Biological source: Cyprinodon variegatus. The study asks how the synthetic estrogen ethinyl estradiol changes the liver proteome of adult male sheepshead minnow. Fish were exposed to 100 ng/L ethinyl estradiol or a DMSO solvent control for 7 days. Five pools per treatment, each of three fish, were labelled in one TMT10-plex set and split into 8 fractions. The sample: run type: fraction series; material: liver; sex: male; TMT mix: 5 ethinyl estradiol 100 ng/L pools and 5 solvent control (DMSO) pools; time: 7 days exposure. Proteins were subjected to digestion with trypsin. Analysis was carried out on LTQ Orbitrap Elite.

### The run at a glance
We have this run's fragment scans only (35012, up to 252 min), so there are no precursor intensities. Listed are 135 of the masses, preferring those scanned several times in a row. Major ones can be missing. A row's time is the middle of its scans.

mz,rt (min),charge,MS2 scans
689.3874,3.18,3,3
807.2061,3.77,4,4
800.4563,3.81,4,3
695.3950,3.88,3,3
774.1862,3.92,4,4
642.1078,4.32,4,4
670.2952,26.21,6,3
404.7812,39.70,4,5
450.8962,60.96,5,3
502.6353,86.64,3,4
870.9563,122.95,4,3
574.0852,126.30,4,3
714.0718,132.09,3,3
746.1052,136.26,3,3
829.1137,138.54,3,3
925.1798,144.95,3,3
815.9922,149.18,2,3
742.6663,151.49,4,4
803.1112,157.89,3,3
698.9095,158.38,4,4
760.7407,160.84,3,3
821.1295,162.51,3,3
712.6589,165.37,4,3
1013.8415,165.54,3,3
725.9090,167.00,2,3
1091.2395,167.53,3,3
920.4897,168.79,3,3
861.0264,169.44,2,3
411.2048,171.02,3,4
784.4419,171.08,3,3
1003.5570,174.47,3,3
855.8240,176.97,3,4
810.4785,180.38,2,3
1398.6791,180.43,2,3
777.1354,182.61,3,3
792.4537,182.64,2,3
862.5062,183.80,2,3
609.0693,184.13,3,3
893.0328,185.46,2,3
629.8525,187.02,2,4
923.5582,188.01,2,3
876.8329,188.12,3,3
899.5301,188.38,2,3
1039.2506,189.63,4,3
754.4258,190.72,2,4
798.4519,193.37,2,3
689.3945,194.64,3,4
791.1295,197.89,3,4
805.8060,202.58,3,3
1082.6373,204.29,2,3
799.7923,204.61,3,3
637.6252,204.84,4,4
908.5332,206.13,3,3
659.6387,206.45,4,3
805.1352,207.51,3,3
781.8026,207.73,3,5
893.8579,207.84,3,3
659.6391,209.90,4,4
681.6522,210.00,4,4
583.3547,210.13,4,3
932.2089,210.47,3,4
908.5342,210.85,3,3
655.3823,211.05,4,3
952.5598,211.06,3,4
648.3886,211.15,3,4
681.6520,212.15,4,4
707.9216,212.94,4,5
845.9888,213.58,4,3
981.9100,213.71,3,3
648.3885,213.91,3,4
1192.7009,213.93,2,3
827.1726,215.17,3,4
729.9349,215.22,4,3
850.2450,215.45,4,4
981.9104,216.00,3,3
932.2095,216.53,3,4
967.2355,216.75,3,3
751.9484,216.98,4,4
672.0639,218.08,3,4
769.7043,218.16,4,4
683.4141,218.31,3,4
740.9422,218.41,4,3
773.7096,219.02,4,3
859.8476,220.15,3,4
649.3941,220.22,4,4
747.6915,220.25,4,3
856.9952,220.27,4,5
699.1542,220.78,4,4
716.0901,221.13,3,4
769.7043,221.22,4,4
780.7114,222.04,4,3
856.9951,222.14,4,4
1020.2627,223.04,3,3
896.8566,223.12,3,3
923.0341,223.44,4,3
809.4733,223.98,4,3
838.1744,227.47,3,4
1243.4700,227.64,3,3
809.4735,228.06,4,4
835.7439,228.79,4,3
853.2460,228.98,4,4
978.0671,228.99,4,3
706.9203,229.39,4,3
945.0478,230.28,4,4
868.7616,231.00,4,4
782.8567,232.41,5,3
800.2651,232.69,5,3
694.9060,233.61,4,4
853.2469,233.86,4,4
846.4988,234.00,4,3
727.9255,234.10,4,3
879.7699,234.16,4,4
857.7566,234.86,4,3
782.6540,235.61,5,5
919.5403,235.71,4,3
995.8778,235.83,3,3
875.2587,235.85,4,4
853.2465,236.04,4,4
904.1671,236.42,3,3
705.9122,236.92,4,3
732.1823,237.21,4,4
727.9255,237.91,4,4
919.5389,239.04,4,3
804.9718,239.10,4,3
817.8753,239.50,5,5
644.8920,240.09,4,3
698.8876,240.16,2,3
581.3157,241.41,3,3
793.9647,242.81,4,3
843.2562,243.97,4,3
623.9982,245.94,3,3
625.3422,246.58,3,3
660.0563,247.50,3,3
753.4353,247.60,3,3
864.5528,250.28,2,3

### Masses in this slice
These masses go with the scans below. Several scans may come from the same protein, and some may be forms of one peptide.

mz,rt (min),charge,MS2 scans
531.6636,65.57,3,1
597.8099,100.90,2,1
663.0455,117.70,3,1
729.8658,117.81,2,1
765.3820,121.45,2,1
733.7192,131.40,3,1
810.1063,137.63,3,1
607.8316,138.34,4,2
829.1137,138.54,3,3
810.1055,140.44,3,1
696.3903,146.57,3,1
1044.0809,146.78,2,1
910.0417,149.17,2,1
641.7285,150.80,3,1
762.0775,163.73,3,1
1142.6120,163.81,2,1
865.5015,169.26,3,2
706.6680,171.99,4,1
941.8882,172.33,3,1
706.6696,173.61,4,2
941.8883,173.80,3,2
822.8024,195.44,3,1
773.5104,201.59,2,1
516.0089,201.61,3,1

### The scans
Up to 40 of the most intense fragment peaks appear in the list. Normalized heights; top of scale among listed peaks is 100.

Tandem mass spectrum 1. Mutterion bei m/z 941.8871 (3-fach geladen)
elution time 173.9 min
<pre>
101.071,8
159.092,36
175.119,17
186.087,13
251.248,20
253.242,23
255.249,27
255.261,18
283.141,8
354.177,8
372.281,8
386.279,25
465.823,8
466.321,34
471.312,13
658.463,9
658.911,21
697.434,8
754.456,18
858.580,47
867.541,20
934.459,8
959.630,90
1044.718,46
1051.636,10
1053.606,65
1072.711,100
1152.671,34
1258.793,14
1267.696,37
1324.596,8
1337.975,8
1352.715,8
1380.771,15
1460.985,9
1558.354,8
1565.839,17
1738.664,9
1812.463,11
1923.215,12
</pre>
ID: [+229.1629]-K[+229.1629]AISTLWGQIDVGEIGPQALIR
ID confidence: near certain, 99%
Identified fragments: Q immonium (101.071) | W immonium (159.092) | y1 (175.119) | int GQ (186.087) | int GPQ (283.141) | int GPQA (354.177) | b3^2 (386.279) | b5-H2O^2 (471.312) | b2 (658.463) | y6 (697.434) | y7 (754.456) | b4 (858.580) | y8 (867.541) | b5 (959.630) | a6 (1044.718) | y10 (1053.606) | b6 (1072.711) | y11 (1152.671) | b7 (1258.793) | y12 (1267.696) | y13 (1380.771)

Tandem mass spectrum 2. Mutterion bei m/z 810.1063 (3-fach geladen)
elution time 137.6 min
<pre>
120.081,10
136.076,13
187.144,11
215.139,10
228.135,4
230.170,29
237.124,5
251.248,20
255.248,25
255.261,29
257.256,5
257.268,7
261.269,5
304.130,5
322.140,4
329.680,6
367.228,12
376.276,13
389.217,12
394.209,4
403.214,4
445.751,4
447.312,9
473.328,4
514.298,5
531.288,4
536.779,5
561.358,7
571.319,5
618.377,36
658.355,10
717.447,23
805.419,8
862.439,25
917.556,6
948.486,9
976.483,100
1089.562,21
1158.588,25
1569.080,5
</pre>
ID: [+229.1629]-HFGSFGNLSTYASIVGNAK[+229.1629]
ID confidence: near certain, 99%
Identified fragments: F immonium (120.081) | Y immonium (136.076) | int NL (228.135) | whole tag (230.170) | int YAS-H2O (304.130) | int YAS (322.140) | b4^2 (329.680) | b1 (367.228) | y1 (376.276) | b5-H2O^2 (394.209) | b5^2 (403.214) | y2 (447.312) | b2 (514.298) | b8-NH3^2 (536.779) | y3 (561.358) | b3 (571.319) | y4 (618.377) | b4 (658.355) | y5 (717.447) | b5 (805.419) | b6 (862.439) | y7 (917.556) | a7 (948.486) | b7 (976.483) | b8 (1089.562) | b9-H2O (1158.588)

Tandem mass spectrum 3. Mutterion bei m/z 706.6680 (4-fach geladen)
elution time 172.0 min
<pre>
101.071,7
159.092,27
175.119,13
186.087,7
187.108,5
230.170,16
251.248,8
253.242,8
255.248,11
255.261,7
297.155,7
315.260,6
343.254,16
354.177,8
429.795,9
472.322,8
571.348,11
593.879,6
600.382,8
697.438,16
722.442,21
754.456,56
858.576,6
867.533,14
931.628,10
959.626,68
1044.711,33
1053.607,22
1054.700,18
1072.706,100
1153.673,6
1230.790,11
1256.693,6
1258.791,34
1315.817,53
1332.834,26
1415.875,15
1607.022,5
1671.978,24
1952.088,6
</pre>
The same neutral mass as scan 1, at another charge, but 2 min earlier. The peaks in common include that scan's b5, b6, b7, y1, y6, y7, y8 and y10.
ID: [+229.1629]-K[+229.1629]AISTLWGQIDVGEIGPQALIR
ID confidence: near certain, 99%
Identified fragments: Q immonium (101.071) | W immonium (159.092) | y1 (175.119) | int GQ (186.087) | whole tag (230.170) | int PQA (297.155) | int GPQA (354.177) | b4^2 (429.795) | y4 (472.322) | y5 (600.382) | y6 (697.438) | b9^2 (722.442) | y7 (754.456) | b4 (858.576) | y8 (867.533) | a5 (931.628) | b5 (959.626) | a6 (1044.711) | y10 (1053.607) | b6-H2O (1054.700) | b6 (1072.706) | a7 (1230.790) | b7 (1258.791) | b8 (1315.817) | b11 (1671.978)

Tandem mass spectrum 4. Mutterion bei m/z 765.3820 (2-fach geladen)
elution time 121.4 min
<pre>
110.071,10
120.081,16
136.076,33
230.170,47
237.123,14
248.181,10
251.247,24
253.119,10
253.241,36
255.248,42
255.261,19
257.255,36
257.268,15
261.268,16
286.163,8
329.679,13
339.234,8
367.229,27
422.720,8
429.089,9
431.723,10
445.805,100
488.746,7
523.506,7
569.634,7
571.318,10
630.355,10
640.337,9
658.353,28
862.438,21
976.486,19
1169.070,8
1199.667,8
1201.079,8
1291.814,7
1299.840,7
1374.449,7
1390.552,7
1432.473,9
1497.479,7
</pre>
Compared with scan 2, the neutral mass is about 898.55 Da lighter. Recurring here: scan 2's b1, b3, b4, b6 and b7.
ID: [+229.1629]-HFGSFGNLSTYA
ID confidence: near certain, 99%
Identified fragments: H immonium (110.071) | F immonium (120.081) | Y immonium (136.076) | whole tag (230.170) | y2 (253.119) | a1 (339.234) | b1 (367.229) | b6-H2O^2 (422.720) | b6^2 (431.723) | b7^2 (488.746) | b3 (571.318) | a4 (630.355) | b4-H2O (640.337) | b4 (658.353) | b6 (862.438) | b7 (976.486)

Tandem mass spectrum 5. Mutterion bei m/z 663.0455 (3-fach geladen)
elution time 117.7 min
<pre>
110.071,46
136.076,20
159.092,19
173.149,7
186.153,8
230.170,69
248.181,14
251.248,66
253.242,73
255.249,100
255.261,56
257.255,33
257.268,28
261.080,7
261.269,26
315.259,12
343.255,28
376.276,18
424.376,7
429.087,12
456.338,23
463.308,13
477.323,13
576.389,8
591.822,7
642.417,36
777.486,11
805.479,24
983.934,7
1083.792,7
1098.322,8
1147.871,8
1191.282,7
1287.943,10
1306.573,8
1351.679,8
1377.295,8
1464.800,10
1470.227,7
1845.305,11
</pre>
ID: [+229.1629]-LLWYPGNNHSLSK[+229.1629]
ID confidence: near certain, 99%
Identified fragments: H immonium (110.071) | Y immonium (136.076) | W immonium (159.092) | whole tag (230.170) | a1 (315.259) | b1 (343.255) | y1 (376.276) | b2 (456.338) | y2 (463.308) | y3 (576.389) | y9^2 (591.822) | b3 (642.417) | a4 (777.486) | b4 (805.479)

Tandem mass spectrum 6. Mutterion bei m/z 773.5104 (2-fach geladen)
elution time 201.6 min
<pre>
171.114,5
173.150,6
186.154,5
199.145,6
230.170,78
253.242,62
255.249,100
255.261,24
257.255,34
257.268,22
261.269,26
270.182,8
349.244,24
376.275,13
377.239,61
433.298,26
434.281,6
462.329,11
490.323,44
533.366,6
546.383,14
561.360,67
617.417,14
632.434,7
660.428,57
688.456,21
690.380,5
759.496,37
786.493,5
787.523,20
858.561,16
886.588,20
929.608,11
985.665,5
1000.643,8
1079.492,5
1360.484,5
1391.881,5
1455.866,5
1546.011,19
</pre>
ID: [+229.1629]-FLAVVVAALGK[+229.1629]
ID confidence: near certain, 99%
Identified fragments: int AV (171.114) | int VV (199.145) | whole tag (230.170) | int AVV (270.182) | a1 (349.244) | y1 (376.275) | b1 (377.239) | y2 (433.298) | a2 (462.329) | b2 (490.323) | a3 (533.366) | y3 (546.383) | b3 (561.360) | y4 (617.417) | a4 (632.434) | b4 (660.428) | y5 (688.456) | b5 (759.496) | y6 (787.523) | b6 (858.561) | y7 (886.588) | b7 (929.608) | y8 (985.665) | b8 (1000.643) | precursor (1546.011)

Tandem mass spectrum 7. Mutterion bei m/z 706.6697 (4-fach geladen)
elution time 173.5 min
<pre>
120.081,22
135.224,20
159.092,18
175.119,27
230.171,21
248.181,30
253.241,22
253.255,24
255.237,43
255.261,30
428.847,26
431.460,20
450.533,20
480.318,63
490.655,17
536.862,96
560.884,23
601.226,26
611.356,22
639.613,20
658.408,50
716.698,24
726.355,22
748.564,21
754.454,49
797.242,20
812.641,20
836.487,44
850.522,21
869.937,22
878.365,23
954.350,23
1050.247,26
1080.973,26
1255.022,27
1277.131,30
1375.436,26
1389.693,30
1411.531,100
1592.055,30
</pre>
ID: [+229.1629]-K[+229.1629]AISTLWGQIDVGEIGPQALIR
ID confidence: very likely, 90%
Identified fragments: W immonium (159.092) | y1 (175.119) | whole tag (230.171) | b5^2 (480.318) | b6^2 (536.862) | b8^2 (658.408) | y7 (754.454) | b11^2 (836.487) | y8-NH3 (850.522)

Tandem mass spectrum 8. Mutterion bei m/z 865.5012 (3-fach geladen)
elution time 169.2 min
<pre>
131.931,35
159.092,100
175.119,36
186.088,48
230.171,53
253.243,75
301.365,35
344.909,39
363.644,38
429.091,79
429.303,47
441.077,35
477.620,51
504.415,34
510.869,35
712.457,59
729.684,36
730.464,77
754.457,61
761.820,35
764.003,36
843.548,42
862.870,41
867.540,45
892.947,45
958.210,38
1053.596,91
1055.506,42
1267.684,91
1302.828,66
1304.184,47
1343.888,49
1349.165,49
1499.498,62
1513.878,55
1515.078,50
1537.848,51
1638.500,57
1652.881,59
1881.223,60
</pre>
Compared with scan 1, the neutral mass is about 229.16 Da lighter. Shared peaks include scan 1's y1, y7, y8, y10 and y12. Shifted by that mass: that scan's b2 to 429.303, b5 to 730.464, b6 to 843.548.
ID: K[+229.1629]AISTLWGQIDVGEIGPQALIR
ID confidence: very likely, 90%
Identified fragments: W immonium (159.092) | y1 (175.119) | whole tag (230.171) | b2 (429.303) | b5-H2O (712.457) | b5 (730.464) | y7 (754.457) | b6 (843.548) | y8 (867.540) | y10 (1053.596) | y12 (1267.684)

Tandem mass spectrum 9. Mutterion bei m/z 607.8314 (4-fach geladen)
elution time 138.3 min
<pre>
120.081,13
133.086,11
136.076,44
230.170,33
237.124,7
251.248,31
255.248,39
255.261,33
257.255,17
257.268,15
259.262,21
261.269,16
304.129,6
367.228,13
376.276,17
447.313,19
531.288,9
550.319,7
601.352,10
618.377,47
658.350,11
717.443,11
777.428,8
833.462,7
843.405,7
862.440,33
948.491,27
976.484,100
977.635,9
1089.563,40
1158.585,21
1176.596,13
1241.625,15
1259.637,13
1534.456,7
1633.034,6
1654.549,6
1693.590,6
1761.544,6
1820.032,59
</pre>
The same neutral mass as scan 2, in a different charge state. The peaks in common include scan 2's b4, b6, b7, b8, y1, y2, y4 and y5.
ID: [+229.1629]-HFGSFGNLSTYASIVGNAK[+229.1629]
ID confidence: near certain, 99%
Identified fragments: F immonium (120.081) | Y immonium (136.076) | whole tag (230.170) | b1 (367.228) | y1 (376.276) | y2 (447.313) | y4-NH3 (601.352) | y4 (618.377) | b4 (658.350) | y5 (717.443) | b6 (862.440) | a7 (948.491) | b7 (976.484) | b8 (1089.563) | b9-H2O (1158.585) | b9 (1176.596) | b10-H2O (1259.637)

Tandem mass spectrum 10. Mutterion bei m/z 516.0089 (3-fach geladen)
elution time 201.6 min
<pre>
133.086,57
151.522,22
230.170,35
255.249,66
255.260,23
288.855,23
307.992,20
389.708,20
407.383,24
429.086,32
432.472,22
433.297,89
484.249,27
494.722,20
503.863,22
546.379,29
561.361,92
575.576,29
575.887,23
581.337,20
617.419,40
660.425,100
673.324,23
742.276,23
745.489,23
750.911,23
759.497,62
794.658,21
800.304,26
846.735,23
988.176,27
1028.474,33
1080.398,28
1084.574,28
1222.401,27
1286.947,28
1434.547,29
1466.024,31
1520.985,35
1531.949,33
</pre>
The same neutral mass as scan 6, at another charge and at about the same time. Shared peaks include scan 6's b3, b4, b5, y2, y3 and y4.
ID: [+229.1629]-FLAVVVAALGK[+229.1629]
ID confidence: near certain, 99%
Identified fragments: whole tag (230.170) | y2 (433.297) | y3 (546.379) | b3 (561.361) | y4 (617.419) | b4 (660.425) | b5 (759.497)

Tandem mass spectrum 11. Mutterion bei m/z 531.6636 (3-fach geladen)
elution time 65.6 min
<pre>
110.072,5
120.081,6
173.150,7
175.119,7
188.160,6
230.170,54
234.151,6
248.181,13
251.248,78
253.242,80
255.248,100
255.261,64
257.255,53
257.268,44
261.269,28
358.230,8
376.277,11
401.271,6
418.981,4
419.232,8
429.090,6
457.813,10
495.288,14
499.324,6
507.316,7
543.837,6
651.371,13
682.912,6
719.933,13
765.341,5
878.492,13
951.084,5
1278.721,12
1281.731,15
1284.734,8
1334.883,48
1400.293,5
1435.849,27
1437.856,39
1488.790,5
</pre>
ID: [+229.1629]-K[+229.1629]QGGLGSMK[+229.1629]
ID confidence: very likely, 90%
Identified fragments: whole tag (230.170) | y1 (376.277) | y2 (507.316) | b7^2 (543.837) | y4 (651.371) | y7 (878.492)

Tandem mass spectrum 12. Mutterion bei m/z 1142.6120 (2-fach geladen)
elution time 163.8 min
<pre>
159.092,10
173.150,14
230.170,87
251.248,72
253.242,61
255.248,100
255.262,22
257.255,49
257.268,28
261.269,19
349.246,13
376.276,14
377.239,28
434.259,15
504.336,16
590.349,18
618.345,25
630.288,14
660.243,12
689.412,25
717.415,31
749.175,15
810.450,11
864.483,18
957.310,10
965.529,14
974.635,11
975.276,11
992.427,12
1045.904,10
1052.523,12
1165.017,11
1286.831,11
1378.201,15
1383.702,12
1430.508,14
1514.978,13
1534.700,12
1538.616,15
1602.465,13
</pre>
ID: [+229.1629]-FGPSVFTPGFQEAWQK[+229.1629]
ID confidence: near certain, 99%
Identified fragments: W immonium (159.092) | whole tag (230.170) | a1 (349.246) | y1 (376.276) | b1 (377.239) | b2 (434.259) | y2 (504.336) | a4 (590.349) | b4 (618.345) | int PGFQEA (630.288) | b5 (717.415) | b6 (864.483) | b7 (965.529)

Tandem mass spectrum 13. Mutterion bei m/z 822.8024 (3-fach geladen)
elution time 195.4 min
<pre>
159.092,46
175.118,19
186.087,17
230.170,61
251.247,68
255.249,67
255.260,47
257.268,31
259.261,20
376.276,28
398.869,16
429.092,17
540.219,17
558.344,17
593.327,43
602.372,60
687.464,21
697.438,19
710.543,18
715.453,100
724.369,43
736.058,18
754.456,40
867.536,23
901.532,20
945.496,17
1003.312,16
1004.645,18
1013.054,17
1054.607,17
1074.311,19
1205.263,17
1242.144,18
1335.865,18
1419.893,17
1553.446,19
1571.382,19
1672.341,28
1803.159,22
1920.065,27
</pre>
Against scan 8, this peptide measures about 128.10 Da lighter. The peaks in common include that scan's y1, y7 and y8. Shifted by that mass: scan 8's b5 to 602.372 (b4 here), b6 to 715.453 (b5 here).
ID: [+229.1629]-AISTLWGQIDVGEIGPQALIR
ID confidence: very likely, 90%
Identified fragments: W immonium (159.092) | y1 (175.118) | whole tag (230.170) | b4 (602.372) | y6 (697.438) | b5 (715.453) | y7 (754.456) | y8 (867.536) | b6 (901.532)

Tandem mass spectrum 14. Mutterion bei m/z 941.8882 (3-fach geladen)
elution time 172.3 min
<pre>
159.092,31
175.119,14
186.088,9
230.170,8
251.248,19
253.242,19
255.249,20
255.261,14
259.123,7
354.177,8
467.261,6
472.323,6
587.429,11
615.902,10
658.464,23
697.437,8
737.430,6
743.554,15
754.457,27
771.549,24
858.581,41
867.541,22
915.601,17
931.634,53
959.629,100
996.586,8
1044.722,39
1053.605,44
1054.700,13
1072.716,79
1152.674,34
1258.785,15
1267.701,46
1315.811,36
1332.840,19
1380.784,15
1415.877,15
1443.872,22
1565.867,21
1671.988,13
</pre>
The same neutral mass as scan 3, in a different charge state and at about the same time. The peaks in common include that scan's b8, b11, y1, y4, y6, y7, y8 and y10.
ID: [+229.1629]-K[+229.1629]AISTLWGQIDVGEIGPQALIR
ID confidence: near certain, 99%
Identified fragments: W immonium (159.092) | y1 (175.119) | int GQ (186.088) | whole tag (230.170) | int GPQA (354.177) | y4 (472.323) | b1 (587.429) | b2 (658.464) | y6 (697.437) | y7-NH3 (737.430) | a3 (743.554) | y7 (754.457) | b3 (771.549) | b4 (858.581) | y8 (867.541) | a5 (931.634) | b5 (959.629) | y9 (996.586) | a6 (1044.722) | y10 (1053.605) | b6-H2O (1054.700) | b6 (1072.716) | y11 (1152.674) | b7 (1258.785) | y12 (1267.701) | b8 (1315.811) | y13 (1380.784) | a9 (1415.877) | b9 (1443.872) | y15 (1565.867) | b11 (1671.988)

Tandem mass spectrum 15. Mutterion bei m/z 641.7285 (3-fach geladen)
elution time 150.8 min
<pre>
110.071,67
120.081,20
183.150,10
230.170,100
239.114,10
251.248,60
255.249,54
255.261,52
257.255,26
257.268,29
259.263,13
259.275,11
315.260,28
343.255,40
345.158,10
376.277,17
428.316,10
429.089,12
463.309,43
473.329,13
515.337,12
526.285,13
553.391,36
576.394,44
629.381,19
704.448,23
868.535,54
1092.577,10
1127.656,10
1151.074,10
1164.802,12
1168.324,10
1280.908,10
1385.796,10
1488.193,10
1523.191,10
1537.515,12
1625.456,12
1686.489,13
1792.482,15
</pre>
ID: [+229.1629]-IPLLSDLTHQISK[+229.1629]
ID confidence: near certain, 99%
Identified fragments: H immonium (110.071) | whole tag (230.170) | a1 (315.260) | b1 (343.255) | y1 (376.277) | y2 (463.309) | int PLLSD (526.285) | b3 (553.391) | y3 (576.394) | y4 (704.448) | b6 (868.535)

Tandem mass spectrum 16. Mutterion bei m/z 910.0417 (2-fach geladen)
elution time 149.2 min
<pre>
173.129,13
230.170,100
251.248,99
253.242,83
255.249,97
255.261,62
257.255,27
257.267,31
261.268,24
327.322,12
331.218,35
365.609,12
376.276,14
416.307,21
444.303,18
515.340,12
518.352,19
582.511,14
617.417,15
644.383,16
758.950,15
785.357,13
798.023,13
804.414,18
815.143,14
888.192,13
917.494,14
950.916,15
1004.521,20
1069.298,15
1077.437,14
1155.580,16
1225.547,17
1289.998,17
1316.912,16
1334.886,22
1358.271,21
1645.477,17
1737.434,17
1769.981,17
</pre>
ID: [+229.1629]-TLAEC[+57.0215]ISVVVAAK[+229.1629]
ID confidence: near certain, 99%
Identified fragments: whole tag (230.170) | b1 (331.218) | y1 (376.276) | a2 (416.307) | b2 (444.303) | b3 (515.340) | y3 (518.352) | y4 (617.417) | b4 (644.383) | b5 (804.414) | b6 (917.494) | b7 (1004.521)

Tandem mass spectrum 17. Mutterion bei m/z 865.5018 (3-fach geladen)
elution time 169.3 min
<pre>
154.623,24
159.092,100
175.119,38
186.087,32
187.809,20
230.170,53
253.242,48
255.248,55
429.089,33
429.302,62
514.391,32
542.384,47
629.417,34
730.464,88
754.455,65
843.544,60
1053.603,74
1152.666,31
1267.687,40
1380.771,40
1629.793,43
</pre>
The same precursor as scan 8 and at about the same time. Shared peaks include scan 8's b2, b5, b6, y1, y7, y10 and y12.
ID: K[+229.1629]AISTLWGQIDVGEIGPQALIR
ID confidence: near certain, 98%
Identified fragments: W immonium (159.092) | y1 (175.119) | int GQ (186.087) | whole tag (230.170) | b2 (429.302) | a3 (514.391) | b3 (542.384) | b4 (629.417) | b5 (730.464) | y7 (754.455) | b6 (843.544) | y10 (1053.603) | y11 (1152.666) | y12 (1267.687) | y13 (1380.771)

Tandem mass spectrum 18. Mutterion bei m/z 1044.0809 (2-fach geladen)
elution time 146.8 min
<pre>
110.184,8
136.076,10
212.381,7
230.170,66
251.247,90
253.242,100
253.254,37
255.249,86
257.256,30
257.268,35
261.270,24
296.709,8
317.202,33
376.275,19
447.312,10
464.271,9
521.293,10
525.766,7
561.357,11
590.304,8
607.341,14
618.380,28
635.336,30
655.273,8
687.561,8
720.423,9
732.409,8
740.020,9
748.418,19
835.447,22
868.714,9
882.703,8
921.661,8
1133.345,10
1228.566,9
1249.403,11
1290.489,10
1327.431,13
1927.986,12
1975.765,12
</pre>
Against scan 9, the neutral mass is about 341.15 Da lighter. Recurring here: scan 9's y1, y2 and y4. Moved by the same mass: scan 9's b4 to 317.202 (b1 here), b6 to 521.293 (b3 here), b7 to 635.336 (b4 here), b8 to 748.418 (b5 here), b9 to 835.447 (b6 here).
ID: [+229.1629]-SFGNLSTYASIVGNAK[+229.1629]
ID confidence: near certain, 99%
Identified fragments: Y immonium (136.076) | whole tag (230.170) | b1 (317.202) | y1 (376.275) | y2 (447.312) | b2 (464.271) | b3 (521.293) | y3 (561.357) | a4 (607.341) | y4 (618.380) | b4 (635.336) | a5 (720.423) | b5 (748.418) | b6 (835.447)

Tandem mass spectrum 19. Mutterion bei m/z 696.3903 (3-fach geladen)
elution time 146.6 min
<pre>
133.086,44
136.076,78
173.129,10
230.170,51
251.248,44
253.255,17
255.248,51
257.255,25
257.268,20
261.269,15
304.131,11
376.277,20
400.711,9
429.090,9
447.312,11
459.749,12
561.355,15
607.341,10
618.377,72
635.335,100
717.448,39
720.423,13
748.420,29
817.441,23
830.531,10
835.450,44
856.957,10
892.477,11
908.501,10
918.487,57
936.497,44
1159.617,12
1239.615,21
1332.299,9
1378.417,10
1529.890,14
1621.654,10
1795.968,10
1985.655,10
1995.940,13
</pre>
The same neutral mass as scan 18, in a different charge state and at about the same time. Shared peaks include scan 18's b4, b5, b6, y1, y2, y3 and y4.
ID: [+229.1629]-SFGNLSTYASIVGNAK[+229.1629]
ID confidence: near certain, 99%
Identified fragments: Y immonium (136.076) | whole tag (230.170) | y1 (376.277) | y2 (447.312) | y3 (561.355) | a4 (607.341) | y4 (618.377) | b4 (635.335) | y5 (717.448) | a5 (720.423) | b5 (748.420) | b6-H2O (817.441) | y6 (830.531) | b6 (835.450) | a7 (908.501) | b7-H2O (918.487) | b7 (936.497) | b10-H2O (1239.615)

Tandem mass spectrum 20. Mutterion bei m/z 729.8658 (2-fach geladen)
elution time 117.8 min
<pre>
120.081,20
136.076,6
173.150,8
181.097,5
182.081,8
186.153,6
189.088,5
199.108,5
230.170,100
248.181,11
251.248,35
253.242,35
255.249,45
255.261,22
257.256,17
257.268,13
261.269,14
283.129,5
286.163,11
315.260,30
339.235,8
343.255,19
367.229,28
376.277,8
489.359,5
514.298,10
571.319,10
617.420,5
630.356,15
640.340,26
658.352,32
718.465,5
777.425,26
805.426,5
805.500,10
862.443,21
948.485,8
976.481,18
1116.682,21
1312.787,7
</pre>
Relative to scan 4, this peptide measures about 71.03 Da lighter. The peaks in common include that scan's b1, b3, b4, b6 and b7. Shifted by that mass: that scan's y2 to 182.081 (y1 here).
ID: [+229.1629]-HFGSFGNLSTY
ID confidence: near certain, 99%
Identified fragments: F immonium (120.081) | Y immonium (136.076) | y1 (182.081) | whole tag (230.170) | y2 (283.129) | a1 (339.235) | b1 (367.229) | b2 (514.298) | b3 (571.319) | a4 (630.356) | b4-H2O (640.340) | b4 (658.352) | a5 (777.425) | b5 (805.426) | b6 (862.443) | a7 (948.485) | b7 (976.481)

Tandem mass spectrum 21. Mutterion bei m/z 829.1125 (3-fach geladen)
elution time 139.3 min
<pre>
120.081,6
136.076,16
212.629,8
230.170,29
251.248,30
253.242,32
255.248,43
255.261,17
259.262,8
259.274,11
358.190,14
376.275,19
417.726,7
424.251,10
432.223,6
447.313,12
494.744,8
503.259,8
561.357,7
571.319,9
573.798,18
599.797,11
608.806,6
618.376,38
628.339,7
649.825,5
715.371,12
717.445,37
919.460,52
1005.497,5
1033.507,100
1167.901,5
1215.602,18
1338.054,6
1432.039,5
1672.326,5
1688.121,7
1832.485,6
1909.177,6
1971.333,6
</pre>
Relative to scan 2, the neutral mass is about 57.02 Da heavier. Shared peaks include that scan's y1, y2, y3, y4 and y5. Moved by the same mass, divided by the ion's charge: scan 2's b1 to 424.251, b2 to 571.319, b3 to 628.339, b4 to 715.371, b4^2 to 358.190.
ID: [+229.1629]-H[+57.0215]FGSFGNLSTYASIVGNAK[+229.1629]
ID confidence: very likely, 90%
Identified fragments: F immonium (120.081) | Y immonium (136.076) | b1^2 (212.629) | whole tag (230.170) | b4^2 (358.190) | y1 (376.275) | b1 (424.251) | int FGNL (432.223) | y2 (447.313) | y3 (561.357) | b2 (571.319) | b8^2 (573.798) | b9-NH3^2 (608.806) | y4 (618.376) | b3 (628.339) | b4 (715.371) | y5 (717.445) | b6 (919.460) | b7 (1033.507) | b9-H2O (1215.602)

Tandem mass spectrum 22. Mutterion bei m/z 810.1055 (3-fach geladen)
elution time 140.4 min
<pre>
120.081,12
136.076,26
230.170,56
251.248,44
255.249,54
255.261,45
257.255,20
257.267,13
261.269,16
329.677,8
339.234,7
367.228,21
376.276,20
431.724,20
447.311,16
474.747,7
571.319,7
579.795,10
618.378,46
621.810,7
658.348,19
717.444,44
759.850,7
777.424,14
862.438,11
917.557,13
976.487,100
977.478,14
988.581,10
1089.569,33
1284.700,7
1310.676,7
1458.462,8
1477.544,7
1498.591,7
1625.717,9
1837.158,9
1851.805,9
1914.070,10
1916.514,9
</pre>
The same neutral mass as scan 9, at another charge, but 2 min later. Shared peaks include that scan's b4, b6, b7, b8, y1, y2, y4 and y5.
ID: [+229.1629]-HFGSFGNLSTYASIVGNAK[+229.1629]
ID confidence: near certain, 99%
Identified fragments: F immonium (120.081) | Y immonium (136.076) | whole tag (230.170) | b4^2 (329.677) | a1 (339.234) | b1 (367.228) | y1 (376.276) | b6^2 (431.724) | y2 (447.311) | b3 (571.319) | b9-H2O^2 (579.795) | y4 (618.378) | b4 (658.348) | y5 (717.444) | b6 (862.438) | y7 (917.557) | b7 (976.487) | b8 (1089.569)

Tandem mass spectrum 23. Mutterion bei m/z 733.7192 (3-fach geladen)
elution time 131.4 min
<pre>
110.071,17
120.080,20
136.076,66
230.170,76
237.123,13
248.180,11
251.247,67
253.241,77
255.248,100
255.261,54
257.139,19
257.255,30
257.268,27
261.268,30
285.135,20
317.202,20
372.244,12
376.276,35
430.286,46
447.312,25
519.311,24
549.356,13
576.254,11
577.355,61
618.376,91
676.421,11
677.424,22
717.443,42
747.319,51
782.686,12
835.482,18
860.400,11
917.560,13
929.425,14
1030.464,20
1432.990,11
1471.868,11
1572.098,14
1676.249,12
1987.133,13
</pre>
Against scan 22, this peptide measures about 229.16 Da lighter. The peaks in common include that scan's y1, y2, y4, y5 and y7. Shifted by that mass: scan 22's b7 to 747.319, b8 to 860.400.
ID: HFGSFGNLSTYASIVGNAK[+229.1629]
ID confidence: near certain, 99%
Identified fragments: H immonium (110.071) | F immonium (120.080) | Y immonium (136.076) | whole tag (230.170) | a2 (257.139) | b2 (285.135) | y1 (376.276) | y2-NH3 (430.286) | y2 (447.312) | b5 (576.254) | y4 (618.376) | y5 (717.443) | b7 (747.319) | b8 (860.400) | y7 (917.560) | b9-H2O (929.425) | b10-H2O (1030.464)

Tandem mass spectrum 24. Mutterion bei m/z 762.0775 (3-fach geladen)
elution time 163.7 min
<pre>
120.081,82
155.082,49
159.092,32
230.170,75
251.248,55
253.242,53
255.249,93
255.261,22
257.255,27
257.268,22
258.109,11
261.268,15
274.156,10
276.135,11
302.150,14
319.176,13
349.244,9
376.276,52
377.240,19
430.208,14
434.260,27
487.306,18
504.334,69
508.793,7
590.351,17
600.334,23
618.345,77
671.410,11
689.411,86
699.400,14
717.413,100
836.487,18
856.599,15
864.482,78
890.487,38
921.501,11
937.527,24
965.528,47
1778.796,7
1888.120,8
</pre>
Same neutral mass as scan 12, at another charge and at about the same time. The peaks in common include that scan's b1, b2, b4, b5, b6, b7, y1 and y2.
ID: [+229.1629]-FGPSVFTPGFQEAWQK[+229.1629]
ID confidence: near certain, 99%
Identified fragments: F immonium (120.081) | int GP (155.082) | W immonium (159.092) | whole tag (230.170) | int QE (258.109) | int FQ (276.135) | int PGF (302.150) | a1 (349.244) | y1 (376.276) | b1 (377.240) | int PGFQ (430.208) | b2 (434.260) | y2-NH3 (487.306) | y2 (504.334) | a4 (590.351) | b4-H2O (600.334) | b4 (618.345) | b5-H2O (699.400) | b5 (717.413) | a6 (836.487) | b6 (864.482) | y5 (890.487) | b7 (965.528)

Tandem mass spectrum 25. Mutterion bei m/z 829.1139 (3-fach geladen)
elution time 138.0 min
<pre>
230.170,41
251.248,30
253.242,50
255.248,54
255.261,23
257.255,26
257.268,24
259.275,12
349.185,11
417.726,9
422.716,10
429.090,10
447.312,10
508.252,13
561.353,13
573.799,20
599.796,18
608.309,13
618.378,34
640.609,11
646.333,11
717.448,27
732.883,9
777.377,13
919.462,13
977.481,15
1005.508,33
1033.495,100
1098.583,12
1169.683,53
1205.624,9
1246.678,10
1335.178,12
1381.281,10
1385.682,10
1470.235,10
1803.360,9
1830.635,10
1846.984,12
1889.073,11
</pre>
ID: [+229.1629]-H[+57.0215]FGSFGNLSTYASIVGNAK[+229.1629]
ID confidence: long shot, 35%
Identified fragments: whole tag (230.170) | b4-H2O^2 (349.185) | b5-H2O^2 (422.716) | y2 (447.312) | b7-H2O^2 (508.252) | y3 (561.353) | b8^2 (573.799) | b9-H2O^2 (608.309) | y4 (618.378) | y5 (717.448) | b6 (919.462) | a7 (1005.508) | b7 (1033.495)

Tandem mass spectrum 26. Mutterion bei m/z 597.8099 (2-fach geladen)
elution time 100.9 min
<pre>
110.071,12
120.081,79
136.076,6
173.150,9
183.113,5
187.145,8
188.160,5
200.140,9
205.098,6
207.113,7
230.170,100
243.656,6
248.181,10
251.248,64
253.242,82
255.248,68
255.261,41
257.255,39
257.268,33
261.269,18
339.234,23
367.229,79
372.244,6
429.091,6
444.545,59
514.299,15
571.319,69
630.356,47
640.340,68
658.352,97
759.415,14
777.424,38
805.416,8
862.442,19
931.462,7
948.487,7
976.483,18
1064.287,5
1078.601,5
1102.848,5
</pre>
Compared with scan 20, this peptide measures about 264.11 Da lighter. Shared peaks include that scan's b1, b2, b3, b4, b5, b6 and b7.
ID: [+229.1629]-HFGSFGNLS
ID confidence: near certain, 99%
Identified fragments: H immonium (110.071) | F immonium (120.081) | int FG (205.098) | whole tag (230.170) | a1 (339.234) | b1 (367.229) | b2 (514.299) | b3 (571.319) | a4 (630.356) | b4-H2O (640.340) | b4 (658.352) | a5 (777.424) | b5 (805.416) | b6 (862.442) | a7 (948.487) | b7 (976.483)

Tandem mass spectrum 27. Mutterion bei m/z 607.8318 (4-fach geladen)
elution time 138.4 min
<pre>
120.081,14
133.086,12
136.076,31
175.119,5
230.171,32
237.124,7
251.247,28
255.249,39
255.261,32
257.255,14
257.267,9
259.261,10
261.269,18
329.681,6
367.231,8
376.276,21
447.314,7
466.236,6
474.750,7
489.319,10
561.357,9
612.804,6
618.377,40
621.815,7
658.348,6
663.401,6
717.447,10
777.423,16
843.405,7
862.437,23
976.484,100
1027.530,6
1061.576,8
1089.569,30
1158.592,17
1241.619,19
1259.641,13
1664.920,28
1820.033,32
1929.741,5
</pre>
Same neutral mass as scan 2, at another charge. Shared peaks include that scan's b6, b7, b8, y1, y2, y3, y4 and y5.
ID: [+229.1629]-HFGSFGNLSTYASIVGNAK[+229.1629]
ID confidence: near certain, 99%
Identified fragments: F immonium (120.081) | Y immonium (136.076) | whole tag (230.171) | b4^2 (329.681) | b1 (367.231) | y1 (376.276) | y2 (447.314) | y3 (561.357) | y4 (618.377) | b4 (658.348) | y5 (717.447) | b6 (862.437) | b7 (976.484) | a8 (1061.576) | b8 (1089.569) | b9-H2O (1158.592) | b10-H2O (1259.641)

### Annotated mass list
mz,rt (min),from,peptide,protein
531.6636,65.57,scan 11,[+229.1629]-K[+229.1629]QGGLGSMK[+229.1629],thioredoxin-dependent peroxiredoxin (A0A3Q2D9G5)
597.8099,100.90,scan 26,[+229.1629]-HFGSFGNLS,Hemoglobin subunit epsilon 1 (A0A3Q2GKV3) (or a close relative)
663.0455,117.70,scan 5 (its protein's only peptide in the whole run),[+229.1629]-LLWYPGNNHSLSK[+229.1629],Acylamino-acid-releasing enzyme (A0A3Q2E8I8) (rests on one peptide)
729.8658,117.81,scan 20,[+229.1629]-HFGSFGNLSTY,Hemoglobin subunit epsilon 1 (A0A3Q2GKV3) (or a close relative)
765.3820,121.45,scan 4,[+229.1629]-HFGSFGNLSTYA,Hemoglobin subunit epsilon 1 (A0A3Q2GKV3) (or a close relative)
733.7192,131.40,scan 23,HFGSFGNLSTYASIVGNAK[+229.1629],Hemoglobin subunit epsilon 1 (A0A3Q2GKV3) (or a close relative)
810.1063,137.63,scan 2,[+229.1629]-HFGSFGNLSTYASIVGNAK[+229.1629],Hemoglobin subunit epsilon 1 (A0A3Q2GKV3) (or a close relative)
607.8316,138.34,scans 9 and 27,[+229.1629]-HFGSFGNLSTYASIVGNAK[+229.1629],Hemoglobin subunit epsilon 1 (A0A3Q2GKV3) (or a close relative)
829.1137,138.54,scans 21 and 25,[+229.1629]-H[+57.0215]FGSFGNLSTYASIVGNAK[+229.1629],Hemoglobin subunit epsilon 1 (A0A3Q2GKV3) (or a close relative)
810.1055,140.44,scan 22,[+229.1629]-HFGSFGNLSTYASIVGNAK[+229.1629],Hemoglobin subunit epsilon 1 (A0A3Q2GKV3) (or a close relative)
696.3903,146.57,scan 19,[+229.1629]-SFGNLSTYASIVGNAK[+229.1629],Hemoglobin subunit epsilon 1 (A0A3Q2GKV3) (or a close relative)
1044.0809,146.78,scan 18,[+229.1629]-SFGNLSTYASIVGNAK[+229.1629],Hemoglobin subunit epsilon 1 (A0A3Q2GKV3) (or a close relative)
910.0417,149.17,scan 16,[+229.1629]-TLAEC[+57.0215]ISVVVAAK[+229.1629],Hemoglobin subunit epsilon 1 (A0A3Q2GKV3) (or a close relative)
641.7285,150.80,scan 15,[+229.1629]-IPLLSDLTHQISK[+229.1629],thioredoxin-dependent peroxiredoxin (A0A3Q2D9G5)
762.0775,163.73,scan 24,[+229.1629]-FGPSVFTPGFQEAWQK[+229.1629],Hemoglobin subunit epsilon 1 (A0A3Q2GKV3) (or a close relative)
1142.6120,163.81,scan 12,[+229.1629]-FGPSVFTPGFQEAWQK[+229.1629],Hemoglobin subunit epsilon 1 (A0A3Q2GKV3) (or a close relative)
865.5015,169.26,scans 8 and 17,K[+229.1629]AISTLWGQIDVGEIGPQALIR,Hemoglobin subunit epsilon 1 (A0A3Q2GKV3) (or a close relative)
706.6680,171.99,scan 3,[+229.1629]-K[+229.1629]AISTLWGQIDVGEIGPQALIR,Hemoglobin subunit epsilon 1 (A0A3Q2GKV3) (or a close relative)
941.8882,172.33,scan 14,[+229.1629]-K[+229.1629]AISTLWGQIDVGEIGPQALIR,Hemoglobin subunit epsilon 1 (A0A3Q2GKV3) (or a close relative)
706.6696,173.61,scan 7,[+229.1629]-K[+229.1629]AISTLWGQIDVGEIGPQALIR,Hemoglobin subunit epsilon 1 (A0A3Q2GKV3) (or a close relative)
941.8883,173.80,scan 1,[+229.1629]-K[+229.1629]AISTLWGQIDVGEIGPQALIR,Hemoglobin subunit epsilon 1 (A0A3Q2GKV3) (or a close relative)
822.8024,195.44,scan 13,[+229.1629]-AISTLWGQIDVGEIGPQALIR,Hemoglobin subunit epsilon 1 (A0A3Q2GKV3) (or a close relative)
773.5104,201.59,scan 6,[+229.1629]-FLAVVVAALGK[+229.1629],Hemoglobin subunit epsilon 1 (A0A3Q2GKV3) (or a close relative)
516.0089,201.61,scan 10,[+229.1629]-FLAVVVAALGK[+229.1629],Hemoglobin subunit epsilon 1 (A0A3Q2GKV3) (or a close relative)

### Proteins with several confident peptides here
- Scans 1, 2, 3, 4, 6, 7, 8, 9, 10, 12, 13, 14, 16, 17, 18, 19, 20, 21, 22, 23, 24, 26 and 27: 10 peptides of Hemoglobin subunit epsilon 1 (A0A3Q2GKV3). These scans cover residues 10-31, 42-60 and 106-145 of its 148 residues. Scan 25 may belong here too.
- Scans 11 and 15: 2 peptides of thioredoxin-dependent peroxiredoxin (A0A3Q2D9G5). These scans cover residues 154-175 of its 260 residues.